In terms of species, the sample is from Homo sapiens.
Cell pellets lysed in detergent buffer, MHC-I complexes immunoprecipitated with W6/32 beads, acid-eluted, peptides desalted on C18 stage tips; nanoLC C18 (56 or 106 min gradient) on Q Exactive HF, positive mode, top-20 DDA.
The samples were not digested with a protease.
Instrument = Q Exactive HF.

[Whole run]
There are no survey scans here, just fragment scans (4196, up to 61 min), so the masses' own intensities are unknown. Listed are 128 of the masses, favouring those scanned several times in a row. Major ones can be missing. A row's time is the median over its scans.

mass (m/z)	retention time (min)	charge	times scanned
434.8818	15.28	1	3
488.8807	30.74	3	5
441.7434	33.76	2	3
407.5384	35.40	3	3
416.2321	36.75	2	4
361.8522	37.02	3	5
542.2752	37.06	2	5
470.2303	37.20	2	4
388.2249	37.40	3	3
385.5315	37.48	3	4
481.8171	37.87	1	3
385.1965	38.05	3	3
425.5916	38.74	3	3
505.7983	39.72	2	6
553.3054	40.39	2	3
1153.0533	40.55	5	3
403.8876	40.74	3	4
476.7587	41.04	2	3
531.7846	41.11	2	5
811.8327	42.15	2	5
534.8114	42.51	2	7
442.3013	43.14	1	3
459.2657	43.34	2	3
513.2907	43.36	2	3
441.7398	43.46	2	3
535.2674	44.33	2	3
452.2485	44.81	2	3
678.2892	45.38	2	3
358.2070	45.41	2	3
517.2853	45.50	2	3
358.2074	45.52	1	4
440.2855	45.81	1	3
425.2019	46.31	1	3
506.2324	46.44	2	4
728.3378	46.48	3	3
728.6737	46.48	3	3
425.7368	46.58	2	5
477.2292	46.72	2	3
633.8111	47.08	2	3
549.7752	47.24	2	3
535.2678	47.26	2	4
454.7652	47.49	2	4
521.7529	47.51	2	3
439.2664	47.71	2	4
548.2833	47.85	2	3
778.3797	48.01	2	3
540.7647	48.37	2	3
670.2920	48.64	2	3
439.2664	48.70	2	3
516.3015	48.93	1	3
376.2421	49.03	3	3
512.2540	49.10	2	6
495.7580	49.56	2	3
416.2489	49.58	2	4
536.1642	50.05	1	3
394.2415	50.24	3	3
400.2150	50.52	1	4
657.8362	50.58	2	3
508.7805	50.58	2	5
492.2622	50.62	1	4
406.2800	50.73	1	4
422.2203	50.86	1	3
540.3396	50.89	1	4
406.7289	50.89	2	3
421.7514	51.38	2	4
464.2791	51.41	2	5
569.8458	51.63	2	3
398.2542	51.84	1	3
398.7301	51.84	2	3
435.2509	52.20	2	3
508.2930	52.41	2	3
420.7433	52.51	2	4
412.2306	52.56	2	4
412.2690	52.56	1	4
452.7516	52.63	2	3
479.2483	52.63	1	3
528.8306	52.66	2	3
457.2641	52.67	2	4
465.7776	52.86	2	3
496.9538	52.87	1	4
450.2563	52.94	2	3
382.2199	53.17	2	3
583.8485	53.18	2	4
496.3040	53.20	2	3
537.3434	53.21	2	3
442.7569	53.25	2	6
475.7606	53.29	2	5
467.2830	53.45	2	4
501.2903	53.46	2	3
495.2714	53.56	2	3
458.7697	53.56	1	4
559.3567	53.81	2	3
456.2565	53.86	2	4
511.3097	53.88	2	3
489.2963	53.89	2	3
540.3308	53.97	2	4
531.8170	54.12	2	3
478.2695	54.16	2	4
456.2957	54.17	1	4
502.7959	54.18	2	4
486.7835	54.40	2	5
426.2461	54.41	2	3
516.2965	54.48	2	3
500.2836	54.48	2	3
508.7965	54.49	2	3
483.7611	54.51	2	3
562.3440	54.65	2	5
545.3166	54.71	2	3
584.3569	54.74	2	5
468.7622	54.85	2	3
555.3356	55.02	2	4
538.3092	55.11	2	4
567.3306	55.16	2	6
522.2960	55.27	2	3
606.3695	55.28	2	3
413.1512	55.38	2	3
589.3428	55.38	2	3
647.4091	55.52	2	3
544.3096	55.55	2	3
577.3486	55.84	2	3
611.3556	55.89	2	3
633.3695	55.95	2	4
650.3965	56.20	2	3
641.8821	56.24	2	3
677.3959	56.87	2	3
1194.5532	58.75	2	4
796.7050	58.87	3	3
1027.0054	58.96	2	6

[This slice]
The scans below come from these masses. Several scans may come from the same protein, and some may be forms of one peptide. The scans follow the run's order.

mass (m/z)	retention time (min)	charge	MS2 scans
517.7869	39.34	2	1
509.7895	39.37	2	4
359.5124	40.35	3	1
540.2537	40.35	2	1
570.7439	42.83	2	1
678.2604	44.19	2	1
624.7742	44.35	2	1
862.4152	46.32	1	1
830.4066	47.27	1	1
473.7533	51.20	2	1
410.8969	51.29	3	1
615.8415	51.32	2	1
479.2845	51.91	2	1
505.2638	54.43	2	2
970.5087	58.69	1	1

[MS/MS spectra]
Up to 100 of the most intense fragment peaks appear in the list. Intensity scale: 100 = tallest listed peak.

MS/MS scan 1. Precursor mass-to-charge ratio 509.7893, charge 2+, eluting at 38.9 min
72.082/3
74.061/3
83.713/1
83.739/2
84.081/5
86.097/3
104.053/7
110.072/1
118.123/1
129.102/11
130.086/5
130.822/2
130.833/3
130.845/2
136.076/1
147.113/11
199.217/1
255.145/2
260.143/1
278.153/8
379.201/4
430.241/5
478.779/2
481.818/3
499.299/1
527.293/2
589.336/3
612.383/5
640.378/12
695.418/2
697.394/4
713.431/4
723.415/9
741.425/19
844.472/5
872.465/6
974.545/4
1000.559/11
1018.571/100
Hits: {"TATRPITKM": "fairly confident, 95%"}
Marked peaks:
  278.153 y_2
  379.201 y_3
  589.336 y_5
  430.241 b_4
  527.293 b_5
  640.378 b_6
  741.425 b_7
  260.143 y_2-H2O
  255.145 b_5-H2O++
  723.415 b_7-H2O
  74.061 a_1
  499.299 a_5
  612.383 a_6
  713.431 a_7
  1018.571 parent
  84.081 imm(K-NH3)
  86.097 imm(L/I)
  104.053 imm(M)

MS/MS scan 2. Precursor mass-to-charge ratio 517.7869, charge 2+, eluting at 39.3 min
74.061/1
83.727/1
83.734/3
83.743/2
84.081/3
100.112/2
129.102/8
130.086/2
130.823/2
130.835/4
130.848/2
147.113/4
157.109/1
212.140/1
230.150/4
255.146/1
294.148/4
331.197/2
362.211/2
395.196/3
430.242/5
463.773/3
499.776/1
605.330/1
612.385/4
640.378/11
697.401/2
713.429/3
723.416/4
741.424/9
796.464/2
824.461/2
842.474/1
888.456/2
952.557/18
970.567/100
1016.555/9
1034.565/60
Against scan 1, the neutral mass is about 16.00 Da heavier. The peaks in common include that scan's b_4, b_6 and b_7. Moved by the same mass: that scan's y_2 to 294.148, y_3 to 395.196, y_5 to 605.330.
Hits: {"TATRPITKM[+15.9949]": "fairly confident, 90%"}
Marked peaks:
  294.148 y_2
  395.196 y_3
  605.330 y_5
  430.242 b_4
  640.378 b_6
  741.424 b_7
  230.150 y_2-CH4SO
  331.197 y_3-CH4SO
  255.146 b_5-H2O++
  723.416 b_7-H2O
  362.211 b_7-H2O++
  74.061 a_1
  612.385 a_6
  713.429 a_7
  1034.565 parent
  84.081 imm(K-NH3)

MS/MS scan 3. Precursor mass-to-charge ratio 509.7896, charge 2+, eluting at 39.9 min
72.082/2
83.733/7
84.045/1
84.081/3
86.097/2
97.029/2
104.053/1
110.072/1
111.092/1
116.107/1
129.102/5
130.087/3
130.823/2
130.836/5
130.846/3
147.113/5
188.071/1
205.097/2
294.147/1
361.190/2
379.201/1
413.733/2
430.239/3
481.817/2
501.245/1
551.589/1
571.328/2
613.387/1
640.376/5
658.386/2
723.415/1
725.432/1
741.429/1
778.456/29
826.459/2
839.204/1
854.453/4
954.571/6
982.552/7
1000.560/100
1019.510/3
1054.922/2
The same precursor as scan 1. Shared peaks include that scan's b_4, b_6, b_7 and y_3.
Hits: {"TATRPITKM": "fairly confident, 90%"}
Marked peaks:
  379.201 y_3
  430.239 b_4
  640.376 b_6
  741.429 b_7
  361.190 y_3-H2O
  571.328 y_5-H2O
  723.415 b_7-H2O
  84.081 imm(K-NH3)
  86.097 imm(L/I)
  104.053 imm(M)

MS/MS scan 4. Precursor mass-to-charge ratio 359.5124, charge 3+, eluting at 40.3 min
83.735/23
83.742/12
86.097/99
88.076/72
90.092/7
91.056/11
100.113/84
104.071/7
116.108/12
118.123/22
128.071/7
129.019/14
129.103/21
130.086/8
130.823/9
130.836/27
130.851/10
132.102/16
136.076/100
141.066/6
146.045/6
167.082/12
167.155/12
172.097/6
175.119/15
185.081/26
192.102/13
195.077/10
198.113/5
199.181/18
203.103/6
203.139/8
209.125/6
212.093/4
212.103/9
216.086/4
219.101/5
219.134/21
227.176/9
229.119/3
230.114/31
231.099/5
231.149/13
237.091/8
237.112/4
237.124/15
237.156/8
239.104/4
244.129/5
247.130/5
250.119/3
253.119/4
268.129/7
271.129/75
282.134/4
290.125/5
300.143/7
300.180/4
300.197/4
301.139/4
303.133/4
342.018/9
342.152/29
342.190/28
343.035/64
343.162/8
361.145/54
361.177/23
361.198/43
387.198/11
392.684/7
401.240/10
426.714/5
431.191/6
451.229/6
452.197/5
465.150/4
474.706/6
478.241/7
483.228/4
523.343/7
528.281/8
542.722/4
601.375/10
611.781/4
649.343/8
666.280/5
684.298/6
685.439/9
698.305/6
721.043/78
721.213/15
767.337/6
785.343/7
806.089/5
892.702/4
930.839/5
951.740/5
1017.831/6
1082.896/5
Hits: no reliable match

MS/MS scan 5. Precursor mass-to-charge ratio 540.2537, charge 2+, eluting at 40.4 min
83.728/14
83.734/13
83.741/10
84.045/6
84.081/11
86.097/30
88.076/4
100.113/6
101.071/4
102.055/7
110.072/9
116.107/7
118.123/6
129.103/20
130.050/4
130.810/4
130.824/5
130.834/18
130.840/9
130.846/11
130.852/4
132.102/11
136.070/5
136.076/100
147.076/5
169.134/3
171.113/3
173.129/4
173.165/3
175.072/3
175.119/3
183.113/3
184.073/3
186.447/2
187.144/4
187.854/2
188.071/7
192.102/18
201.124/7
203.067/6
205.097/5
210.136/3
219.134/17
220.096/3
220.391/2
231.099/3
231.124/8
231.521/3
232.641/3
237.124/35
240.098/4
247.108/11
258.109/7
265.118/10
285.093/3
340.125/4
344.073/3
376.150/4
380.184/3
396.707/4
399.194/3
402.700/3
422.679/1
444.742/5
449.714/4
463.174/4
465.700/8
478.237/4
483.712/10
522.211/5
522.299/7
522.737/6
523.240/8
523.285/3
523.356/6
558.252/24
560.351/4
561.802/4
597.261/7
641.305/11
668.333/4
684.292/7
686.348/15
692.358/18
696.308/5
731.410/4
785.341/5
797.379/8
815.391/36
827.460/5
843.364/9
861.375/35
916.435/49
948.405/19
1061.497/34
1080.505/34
Hits: {"YTEKHSDSL": "confident, 99%"}
Marked peaks:
  132.102 y_1
  219.134 y_2
  558.252 y_5
  686.348 y_6
  815.391 y_7
  916.435 y_8
  265.118 b_2
  861.375 b_7
  948.405 b_8
  201.124 y_2-H2O
  668.333 y_6-H2O
  797.379 y_7-H2O
  399.194 y_7-H2O++
  449.714 y_8-H2O++
  247.108 b_2-H2O
  376.150 b_3-H2O
  641.305 b_5-H2O
  843.364 b_7-H2O
  422.679 b_7-NH3++
  465.700 b_8-H2O++
  237.124 a_2
  175.072 int SD-CO
  203.067 int SD
  231.099 int TE
  340.125 int HSD
  84.045 imm(E-H2O)
  84.081 imm(K-NH3)
  86.097 imm(L/I)
  102.055 imm(E)
  110.072 imm(H)
  136.076 imm(Y)

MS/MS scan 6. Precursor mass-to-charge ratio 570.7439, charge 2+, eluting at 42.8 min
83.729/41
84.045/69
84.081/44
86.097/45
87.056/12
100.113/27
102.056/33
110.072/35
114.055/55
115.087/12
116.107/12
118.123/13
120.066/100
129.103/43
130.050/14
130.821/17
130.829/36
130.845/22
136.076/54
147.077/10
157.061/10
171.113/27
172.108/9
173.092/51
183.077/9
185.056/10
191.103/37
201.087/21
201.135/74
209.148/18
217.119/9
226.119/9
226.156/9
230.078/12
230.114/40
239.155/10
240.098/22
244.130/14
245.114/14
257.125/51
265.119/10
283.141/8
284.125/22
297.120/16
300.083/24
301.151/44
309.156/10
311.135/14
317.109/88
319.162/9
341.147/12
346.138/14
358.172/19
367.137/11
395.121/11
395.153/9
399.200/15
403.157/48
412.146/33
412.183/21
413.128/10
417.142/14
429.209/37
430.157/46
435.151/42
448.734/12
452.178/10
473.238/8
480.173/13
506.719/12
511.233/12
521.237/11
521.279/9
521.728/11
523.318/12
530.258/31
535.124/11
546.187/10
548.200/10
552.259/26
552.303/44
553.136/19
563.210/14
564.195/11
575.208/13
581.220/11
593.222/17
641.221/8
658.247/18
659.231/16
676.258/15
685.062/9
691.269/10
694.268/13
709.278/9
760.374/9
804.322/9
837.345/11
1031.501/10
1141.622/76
Hits: {"[+42.0106]-ASNDYTQQAT": "confident, 99%"}
Marked peaks:
  120.066 y_1
  191.103 y_2
  319.162 y_3
  114.055 b_1
  201.087 b_2
  430.157 b_4
  593.222 b_5
  694.268 b_6
  102.056 y_1-H2O
  301.151 y_3-H2O
  429.209 y_4-H2O
  530.258 y_5-H2O
  183.077 b_2-H2O
  297.120 b_3-H2O
  412.146 b_4-H2O
  413.128 b_4-NH3
  575.208 b_5-H2O
  676.258 b_6-H2O
  804.322 b_7-H2O
  173.092 a_2
  317.109 int SND
  358.172 int TQQ
  480.173 int SNDY
  521.237 int YTQQ
  84.045 imm(Q-NH3)
  87.056 imm(N)
  136.076 imm(Y)

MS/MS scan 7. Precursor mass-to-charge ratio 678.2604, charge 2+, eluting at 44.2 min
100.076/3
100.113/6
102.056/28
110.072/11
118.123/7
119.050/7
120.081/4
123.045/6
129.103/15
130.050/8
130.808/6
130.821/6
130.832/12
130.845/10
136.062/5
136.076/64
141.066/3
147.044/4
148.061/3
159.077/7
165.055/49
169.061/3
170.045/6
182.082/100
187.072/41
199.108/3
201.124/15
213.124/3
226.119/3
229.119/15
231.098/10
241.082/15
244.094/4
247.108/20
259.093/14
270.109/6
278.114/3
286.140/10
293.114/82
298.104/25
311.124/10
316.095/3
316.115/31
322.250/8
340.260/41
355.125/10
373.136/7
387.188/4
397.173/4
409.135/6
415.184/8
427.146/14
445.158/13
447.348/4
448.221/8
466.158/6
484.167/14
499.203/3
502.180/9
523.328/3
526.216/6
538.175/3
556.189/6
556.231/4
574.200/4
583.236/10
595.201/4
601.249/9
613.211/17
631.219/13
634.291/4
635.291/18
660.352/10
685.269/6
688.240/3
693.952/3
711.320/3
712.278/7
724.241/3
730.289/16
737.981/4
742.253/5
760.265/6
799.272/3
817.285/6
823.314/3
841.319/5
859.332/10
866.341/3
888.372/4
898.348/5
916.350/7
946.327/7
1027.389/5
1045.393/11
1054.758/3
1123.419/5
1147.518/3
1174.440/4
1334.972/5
Hits: {"VEGEGEEEGEEY": "confident, 99%"}
Marked peaks:
  182.082 y_1
  311.124 y_2
  229.119 b_2
  286.140 b_3
  415.184 b_4
  601.249 b_6
  730.289 b_7
  859.332 b_8
  916.350 b_9
  1045.393 b_10
  1174.440 b_11
  293.114 y_2-H2O
  397.173 b_4-H2O
  583.236 b_6-H2O
  712.278 b_7-H2O
  841.319 b_8-H2O
  898.348 b_9-H2O
  1027.389 b_10-H2O
  201.124 a_2
  387.188 a_4
  244.094 int GEG
  298.104 int EGE-H2O
  316.115 int EGE
  373.136 int EGEG
  445.158 int EGEE
  102.056 imm(E)
  136.076 imm(Y)

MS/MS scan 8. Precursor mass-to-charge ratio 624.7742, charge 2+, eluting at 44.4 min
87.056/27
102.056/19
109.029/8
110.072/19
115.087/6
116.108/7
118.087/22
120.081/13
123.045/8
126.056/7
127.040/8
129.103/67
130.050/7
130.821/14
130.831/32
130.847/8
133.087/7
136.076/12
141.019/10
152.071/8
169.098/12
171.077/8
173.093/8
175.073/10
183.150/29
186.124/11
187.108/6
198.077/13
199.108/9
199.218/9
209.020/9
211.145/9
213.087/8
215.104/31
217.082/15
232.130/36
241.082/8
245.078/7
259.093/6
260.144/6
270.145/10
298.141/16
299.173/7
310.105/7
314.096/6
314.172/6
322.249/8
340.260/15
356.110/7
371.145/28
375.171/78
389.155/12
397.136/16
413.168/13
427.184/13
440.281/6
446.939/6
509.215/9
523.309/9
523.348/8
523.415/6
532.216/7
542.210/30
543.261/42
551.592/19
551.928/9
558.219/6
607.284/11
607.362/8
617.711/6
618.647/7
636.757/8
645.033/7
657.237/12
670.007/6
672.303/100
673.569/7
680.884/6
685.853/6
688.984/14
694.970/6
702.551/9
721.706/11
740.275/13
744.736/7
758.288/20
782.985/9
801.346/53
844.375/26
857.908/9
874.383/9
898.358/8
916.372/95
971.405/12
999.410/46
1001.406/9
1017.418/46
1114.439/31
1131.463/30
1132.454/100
Hits: {"KMDPAEEDTNV": "confident, 99%"}
Marked peaks:
  118.087 y_1
  232.130 y_2
  874.383 y_8
  260.144 b_2
  375.171 b_3
  543.261 b_5
  672.303 b_6
  801.346 b_7
  916.372 b_8
  1017.418 b_9
  509.215 b_9++
  1131.463 b_10
  215.104 y_2-NH3
  971.405 y_9-H2O
  898.358 b_8-H2O
  999.410 b_9-H2O
  1114.439 b_10-NH3
  298.141 int PAE
  413.168 int DPAE
  427.184 int PAEE
  542.210 int PAEED
  87.056 imm(N)
  102.056 imm(E)

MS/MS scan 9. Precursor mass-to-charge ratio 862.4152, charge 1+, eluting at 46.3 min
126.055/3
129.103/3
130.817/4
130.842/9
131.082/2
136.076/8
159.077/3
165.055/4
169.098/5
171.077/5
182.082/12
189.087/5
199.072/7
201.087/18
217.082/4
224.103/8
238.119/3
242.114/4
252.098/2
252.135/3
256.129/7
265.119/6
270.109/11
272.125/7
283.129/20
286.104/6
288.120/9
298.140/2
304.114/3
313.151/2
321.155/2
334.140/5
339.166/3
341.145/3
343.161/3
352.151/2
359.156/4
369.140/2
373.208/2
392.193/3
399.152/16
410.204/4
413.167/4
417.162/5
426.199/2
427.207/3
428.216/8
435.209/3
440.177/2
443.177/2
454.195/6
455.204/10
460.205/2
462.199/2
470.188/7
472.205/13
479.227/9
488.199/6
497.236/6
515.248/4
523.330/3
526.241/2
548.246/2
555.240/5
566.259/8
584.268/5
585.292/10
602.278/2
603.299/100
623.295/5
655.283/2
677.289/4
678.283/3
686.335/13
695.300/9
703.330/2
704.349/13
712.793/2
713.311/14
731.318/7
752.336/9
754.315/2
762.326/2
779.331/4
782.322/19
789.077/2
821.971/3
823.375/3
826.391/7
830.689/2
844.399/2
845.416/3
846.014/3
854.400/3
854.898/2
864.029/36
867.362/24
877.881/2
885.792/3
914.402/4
Hits: {"ASTPASSEL": "confident, 99%"}
Marked peaks:
  435.209 y_4
  603.299 y_6
  704.349 y_7
  159.077 b_2
  428.216 b_5
  515.248 b_6
  602.278 b_7
  731.318 b_8
  585.292 y_6-H2O
  686.335 y_7-H2O
  339.166 b_4-H2O
  410.204 b_5-H2O
  497.236 b_6-H2O
  584.268 b_7-H2O
  713.311 b_8-H2O
  131.082 a_2
  703.330 a_8
  844.399 parent-H2O
  238.119 int PAS-H2O
  256.129 int PAS
  286.104 int SSE-H2O
  304.114 int SSE
  343.161 int PASS
  472.205 int PASSE

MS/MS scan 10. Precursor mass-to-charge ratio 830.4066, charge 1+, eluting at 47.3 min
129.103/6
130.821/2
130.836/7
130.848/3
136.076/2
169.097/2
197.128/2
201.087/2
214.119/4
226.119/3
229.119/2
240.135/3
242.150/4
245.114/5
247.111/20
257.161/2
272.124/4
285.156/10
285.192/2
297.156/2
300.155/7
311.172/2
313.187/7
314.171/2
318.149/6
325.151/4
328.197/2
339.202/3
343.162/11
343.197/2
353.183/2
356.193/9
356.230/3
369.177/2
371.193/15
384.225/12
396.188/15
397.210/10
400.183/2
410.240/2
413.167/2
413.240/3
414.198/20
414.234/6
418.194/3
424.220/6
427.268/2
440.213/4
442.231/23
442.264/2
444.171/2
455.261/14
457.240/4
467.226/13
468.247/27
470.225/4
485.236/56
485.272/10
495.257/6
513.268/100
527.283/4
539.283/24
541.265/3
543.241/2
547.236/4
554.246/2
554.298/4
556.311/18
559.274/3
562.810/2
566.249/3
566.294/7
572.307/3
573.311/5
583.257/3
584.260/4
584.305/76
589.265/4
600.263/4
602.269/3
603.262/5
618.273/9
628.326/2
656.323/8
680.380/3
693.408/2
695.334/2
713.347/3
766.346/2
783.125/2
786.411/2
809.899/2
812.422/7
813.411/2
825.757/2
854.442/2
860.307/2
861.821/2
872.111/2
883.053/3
Hits: {"AAVEAAAPM": "confident, 99%"}
Marked peaks:
  247.111 y_2
  318.149 y_3
  589.265 y_6
  242.150 b_3
  371.193 b_4
  442.231 b_5
  513.268 b_6
  584.305 b_7
  353.183 b_4-H2O
  424.220 b_5-H2O
  495.257 b_6-H2O
  566.294 b_7-H2O
  343.197 a_4
  414.234 a_5
  485.272 a_6
  556.311 a_7
  214.119 int AAA
  240.135 int AAP
  272.124 int EAA
  300.155 int AVE
  311.172 int AAAP
  343.162 int EAAA

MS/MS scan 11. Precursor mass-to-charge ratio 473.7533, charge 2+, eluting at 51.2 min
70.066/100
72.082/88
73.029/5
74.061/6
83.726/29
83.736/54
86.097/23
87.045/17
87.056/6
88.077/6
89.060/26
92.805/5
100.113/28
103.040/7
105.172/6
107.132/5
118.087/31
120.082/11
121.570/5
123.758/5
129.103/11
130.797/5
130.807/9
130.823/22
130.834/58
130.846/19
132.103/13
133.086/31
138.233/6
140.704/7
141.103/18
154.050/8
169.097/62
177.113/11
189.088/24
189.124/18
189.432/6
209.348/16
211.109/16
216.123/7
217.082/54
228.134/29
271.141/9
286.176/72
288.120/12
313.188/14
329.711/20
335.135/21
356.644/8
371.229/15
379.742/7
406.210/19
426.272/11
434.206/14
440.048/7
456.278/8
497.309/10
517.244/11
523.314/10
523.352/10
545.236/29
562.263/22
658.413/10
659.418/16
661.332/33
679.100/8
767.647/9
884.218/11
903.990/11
Hits: {"VQYGNVPAV": "confident, 98%"}
Marked peaks:
  118.087 y_1
  189.124 y_2
  286.176 y_3
  228.134 b_2
  562.263 b_5
  661.332 b_6
  211.109 b_2-NH3
  545.236 b_5-NH3
  271.141 int GNV
  335.135 int YGN
  434.206 int YGNV
  70.066 imm(P)
  72.082 imm(V)
  87.056 imm(N)

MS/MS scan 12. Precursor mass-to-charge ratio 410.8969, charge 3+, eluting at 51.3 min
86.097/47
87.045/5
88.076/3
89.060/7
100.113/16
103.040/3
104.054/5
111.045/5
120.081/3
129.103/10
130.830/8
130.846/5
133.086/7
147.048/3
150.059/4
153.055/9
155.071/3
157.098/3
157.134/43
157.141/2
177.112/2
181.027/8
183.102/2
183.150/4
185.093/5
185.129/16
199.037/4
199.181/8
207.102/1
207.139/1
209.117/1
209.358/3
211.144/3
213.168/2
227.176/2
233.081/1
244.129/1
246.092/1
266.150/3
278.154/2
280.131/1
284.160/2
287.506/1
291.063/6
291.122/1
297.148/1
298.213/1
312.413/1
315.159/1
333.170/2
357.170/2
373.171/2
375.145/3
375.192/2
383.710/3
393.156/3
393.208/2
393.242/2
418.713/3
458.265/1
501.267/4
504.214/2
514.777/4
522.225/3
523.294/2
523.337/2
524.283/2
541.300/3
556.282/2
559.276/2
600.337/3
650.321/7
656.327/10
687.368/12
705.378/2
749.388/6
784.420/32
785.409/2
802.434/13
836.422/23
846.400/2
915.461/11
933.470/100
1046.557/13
Hits: {"ALLPSVKEDKM": "confident, 99%"}
Marked peaks:
  150.059 y_1
  278.154 y_2
  522.225 y_4
  650.321 y_5
  749.388 y_6
  836.422 y_7
  418.713 y_7++
  933.470 y_8
  1046.557 y_9
  185.129 b_2
  298.213 b_3
  504.214 y_4-H2O
  915.461 y_8-H2O
  514.777 y_9-H2O++
  157.134 a_2
  157.098 int PS-CO
  183.150 int LP-CO
  185.093 int PS
  199.181 int LL-CO
  211.144 int LP
  227.176 int LL
  244.129 int DK
  266.150 int PSV-H2O
  284.160 int PSV
  373.171 int KED
  501.267 int KEDK
  541.300 int PSVKE
  656.327 int PSVKED
  86.097 imm(L/I)
  104.054 imm(M)

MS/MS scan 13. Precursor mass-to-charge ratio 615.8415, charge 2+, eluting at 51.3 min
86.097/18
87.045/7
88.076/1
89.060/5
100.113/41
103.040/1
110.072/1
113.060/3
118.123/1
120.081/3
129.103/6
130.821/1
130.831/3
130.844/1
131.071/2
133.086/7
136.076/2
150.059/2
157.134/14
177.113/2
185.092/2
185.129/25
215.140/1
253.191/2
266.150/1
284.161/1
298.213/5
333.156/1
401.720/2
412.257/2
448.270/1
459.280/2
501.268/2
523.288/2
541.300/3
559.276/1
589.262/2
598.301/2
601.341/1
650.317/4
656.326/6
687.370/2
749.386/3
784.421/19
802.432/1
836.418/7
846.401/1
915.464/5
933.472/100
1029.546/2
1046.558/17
The same neutral mass as scan 12, at another charge and at about the same time. Shared peaks include that scan's b_2, b_3, y_1, y_5, y_6, y_7, y_8 and y_9.
Hits: {"ALLPSVKEDKM": "confident, 99%"}
Marked peaks:
  150.059 y_1
  650.317 y_5
  749.386 y_6
  836.418 y_7
  933.472 y_8
  1046.558 y_9
  185.129 b_2
  298.213 b_3
  915.464 y_8-H2O
  157.134 a_2
  185.092 int PS
  266.150 int PSV-H2O
  284.161 int PSV
  412.257 int PSVK
  501.268 int KEDK
  541.300 int PSVKE
  656.326 int PSVKED
  86.097 imm(L/I)

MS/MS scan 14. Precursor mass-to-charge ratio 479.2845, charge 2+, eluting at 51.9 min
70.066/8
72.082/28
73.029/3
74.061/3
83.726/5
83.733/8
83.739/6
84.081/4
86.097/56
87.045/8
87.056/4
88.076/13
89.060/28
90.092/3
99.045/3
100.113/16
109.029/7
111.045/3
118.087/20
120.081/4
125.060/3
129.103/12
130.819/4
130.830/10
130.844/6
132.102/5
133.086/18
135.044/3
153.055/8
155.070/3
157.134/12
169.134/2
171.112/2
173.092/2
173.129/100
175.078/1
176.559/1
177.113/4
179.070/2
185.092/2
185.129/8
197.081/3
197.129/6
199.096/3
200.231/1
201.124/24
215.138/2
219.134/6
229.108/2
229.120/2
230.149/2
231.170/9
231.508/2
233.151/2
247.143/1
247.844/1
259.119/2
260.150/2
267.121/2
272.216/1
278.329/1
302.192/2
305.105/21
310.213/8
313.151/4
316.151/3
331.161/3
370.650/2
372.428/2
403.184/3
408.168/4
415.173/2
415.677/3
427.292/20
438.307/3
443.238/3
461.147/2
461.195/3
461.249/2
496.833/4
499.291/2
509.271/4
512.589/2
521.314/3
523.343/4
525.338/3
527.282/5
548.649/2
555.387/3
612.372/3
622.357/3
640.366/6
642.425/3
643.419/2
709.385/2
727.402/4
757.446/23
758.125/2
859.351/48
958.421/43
Hits: {"SLDSKPVLV": "confident, 99%"}
Marked peaks:
  118.087 y_1
  231.170 y_2
  427.292 y_4
  555.387 y_5
  642.425 y_6
  757.446 y_7
  201.124 b_2
  316.151 b_3
  403.184 b_4
  727.402 b_7
  709.385 b_7-H2O
  173.129 a_2
  310.213 int PVL
  313.151 int DSK-H2O
  331.161 int DSK
  438.307 int KPVL
  70.066 imm(P)
  72.082 imm(V)
  84.081 imm(K-NH3)
  86.097 imm(L/I)

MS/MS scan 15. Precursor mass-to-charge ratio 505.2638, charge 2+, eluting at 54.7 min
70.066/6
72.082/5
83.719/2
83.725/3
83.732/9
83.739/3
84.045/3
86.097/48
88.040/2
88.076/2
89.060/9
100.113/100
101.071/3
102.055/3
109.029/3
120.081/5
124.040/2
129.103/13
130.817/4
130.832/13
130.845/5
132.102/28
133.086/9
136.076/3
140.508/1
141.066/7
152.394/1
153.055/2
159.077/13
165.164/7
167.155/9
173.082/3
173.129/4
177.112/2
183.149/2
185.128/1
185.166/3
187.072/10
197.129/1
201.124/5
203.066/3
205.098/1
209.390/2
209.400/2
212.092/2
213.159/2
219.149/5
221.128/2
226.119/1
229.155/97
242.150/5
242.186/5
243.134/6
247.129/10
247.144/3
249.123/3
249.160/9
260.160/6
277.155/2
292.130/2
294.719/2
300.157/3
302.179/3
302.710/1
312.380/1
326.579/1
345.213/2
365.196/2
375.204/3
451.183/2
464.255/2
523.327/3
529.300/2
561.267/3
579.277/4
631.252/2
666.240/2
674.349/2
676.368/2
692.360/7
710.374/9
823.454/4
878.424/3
Hits: {"GEIKTFSDL": "confident, 99%"}
Marked peaks:
  132.102 y_1
  247.129 y_2
  710.374 y_6
  823.454 y_7
  187.072 b_2
  300.157 b_3
  529.300 b_5
  676.368 b_6
  878.424 b_8
  692.360 y_6-H2O
  159.077 a_2
  451.183 int TFSD
  464.255 int KTFS
  84.045 imm(E-H2O)
  86.097 imm(L/I)
  88.040 imm(D)
  102.055 imm(E)
  120.081 imm(F)

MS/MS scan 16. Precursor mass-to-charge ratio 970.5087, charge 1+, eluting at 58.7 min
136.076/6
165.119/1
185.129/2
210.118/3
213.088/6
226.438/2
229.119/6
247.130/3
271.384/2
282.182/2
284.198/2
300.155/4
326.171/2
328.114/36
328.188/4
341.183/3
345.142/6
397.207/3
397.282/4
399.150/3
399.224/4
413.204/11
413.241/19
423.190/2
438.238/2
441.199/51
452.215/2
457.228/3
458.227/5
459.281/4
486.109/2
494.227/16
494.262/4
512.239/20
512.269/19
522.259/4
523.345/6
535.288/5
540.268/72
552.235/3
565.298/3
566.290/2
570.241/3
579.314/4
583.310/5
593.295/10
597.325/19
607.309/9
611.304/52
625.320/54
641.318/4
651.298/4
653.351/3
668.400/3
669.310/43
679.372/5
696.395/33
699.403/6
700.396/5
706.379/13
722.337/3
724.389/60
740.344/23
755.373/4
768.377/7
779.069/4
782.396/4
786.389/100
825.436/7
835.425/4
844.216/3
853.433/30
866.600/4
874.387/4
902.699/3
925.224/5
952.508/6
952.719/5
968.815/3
Hits: {"ALPDDLVEV": "confident, 99%"}
Marked peaks:
  247.130 y_2
  459.281 y_4
  786.389 y_7
  185.129 b_2
  282.182 b_3
  397.207 b_4
  512.239 b_5
  625.320 b_6
  724.389 b_7
  853.433 b_8
  229.119 y_2-H2O
  328.188 y_3-H2O
  768.377 y_7-H2O
  494.227 b_5-H2O
  607.309 b_6-H2O
  706.379 b_7-H2O
  835.425 b_8-H2O
  597.325 a_6
  696.395 a_7
  825.436 a_8
  952.508 parent-H2O
  326.171 int LPD
  328.114 int PDD
  441.199 int LPDD
  457.228 int DLVE
  540.268 int PDDLV
  669.310 int PDDLVE

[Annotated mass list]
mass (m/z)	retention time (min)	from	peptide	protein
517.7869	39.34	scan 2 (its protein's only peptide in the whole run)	TATRPITKM[+15.9949]	EMSY (rests on one peptide)
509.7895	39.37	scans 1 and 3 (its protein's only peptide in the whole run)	TATRPITKM	EMSY (rests on one peptide)
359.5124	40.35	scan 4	unknown	-
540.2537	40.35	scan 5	YTEKHSDSL	SDC2
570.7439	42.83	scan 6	[+42.0106]-ASNDYTQQAT	FUS
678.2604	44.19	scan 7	VEGEGEEEGEEY	TUBA1A (or a close relative)
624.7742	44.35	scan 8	KMDPAEEDTNV	SDC2
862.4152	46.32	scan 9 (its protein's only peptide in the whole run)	ASTPASSEL	CLSPN (rests on one peptide)
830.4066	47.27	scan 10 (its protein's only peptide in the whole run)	AAVEAAAPM	MMS19 (rests on one peptide)
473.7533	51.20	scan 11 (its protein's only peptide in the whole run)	VQYGNVPAV	ZNF462 (rests on one peptide)
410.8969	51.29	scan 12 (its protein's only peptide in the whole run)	ALLPSVKEDKM	EXTL2 (rests on one peptide)
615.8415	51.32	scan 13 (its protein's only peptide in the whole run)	ALLPSVKEDKM	EXTL2 (rests on one peptide)
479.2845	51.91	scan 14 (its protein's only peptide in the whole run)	SLDSKPVLV	SALL4 (rests on one peptide)
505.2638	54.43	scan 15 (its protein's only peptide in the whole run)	GEIKTFSDL	L1TD1 (rests on one peptide)
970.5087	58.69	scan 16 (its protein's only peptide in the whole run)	ALPDDLVEV	PLS1 (rests on one peptide)

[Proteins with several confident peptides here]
- Scans 5 and 8: 2 peptides of Syndecan-2 (SDC2, P34741). These scans cover residues 120-139 of its 201 residues.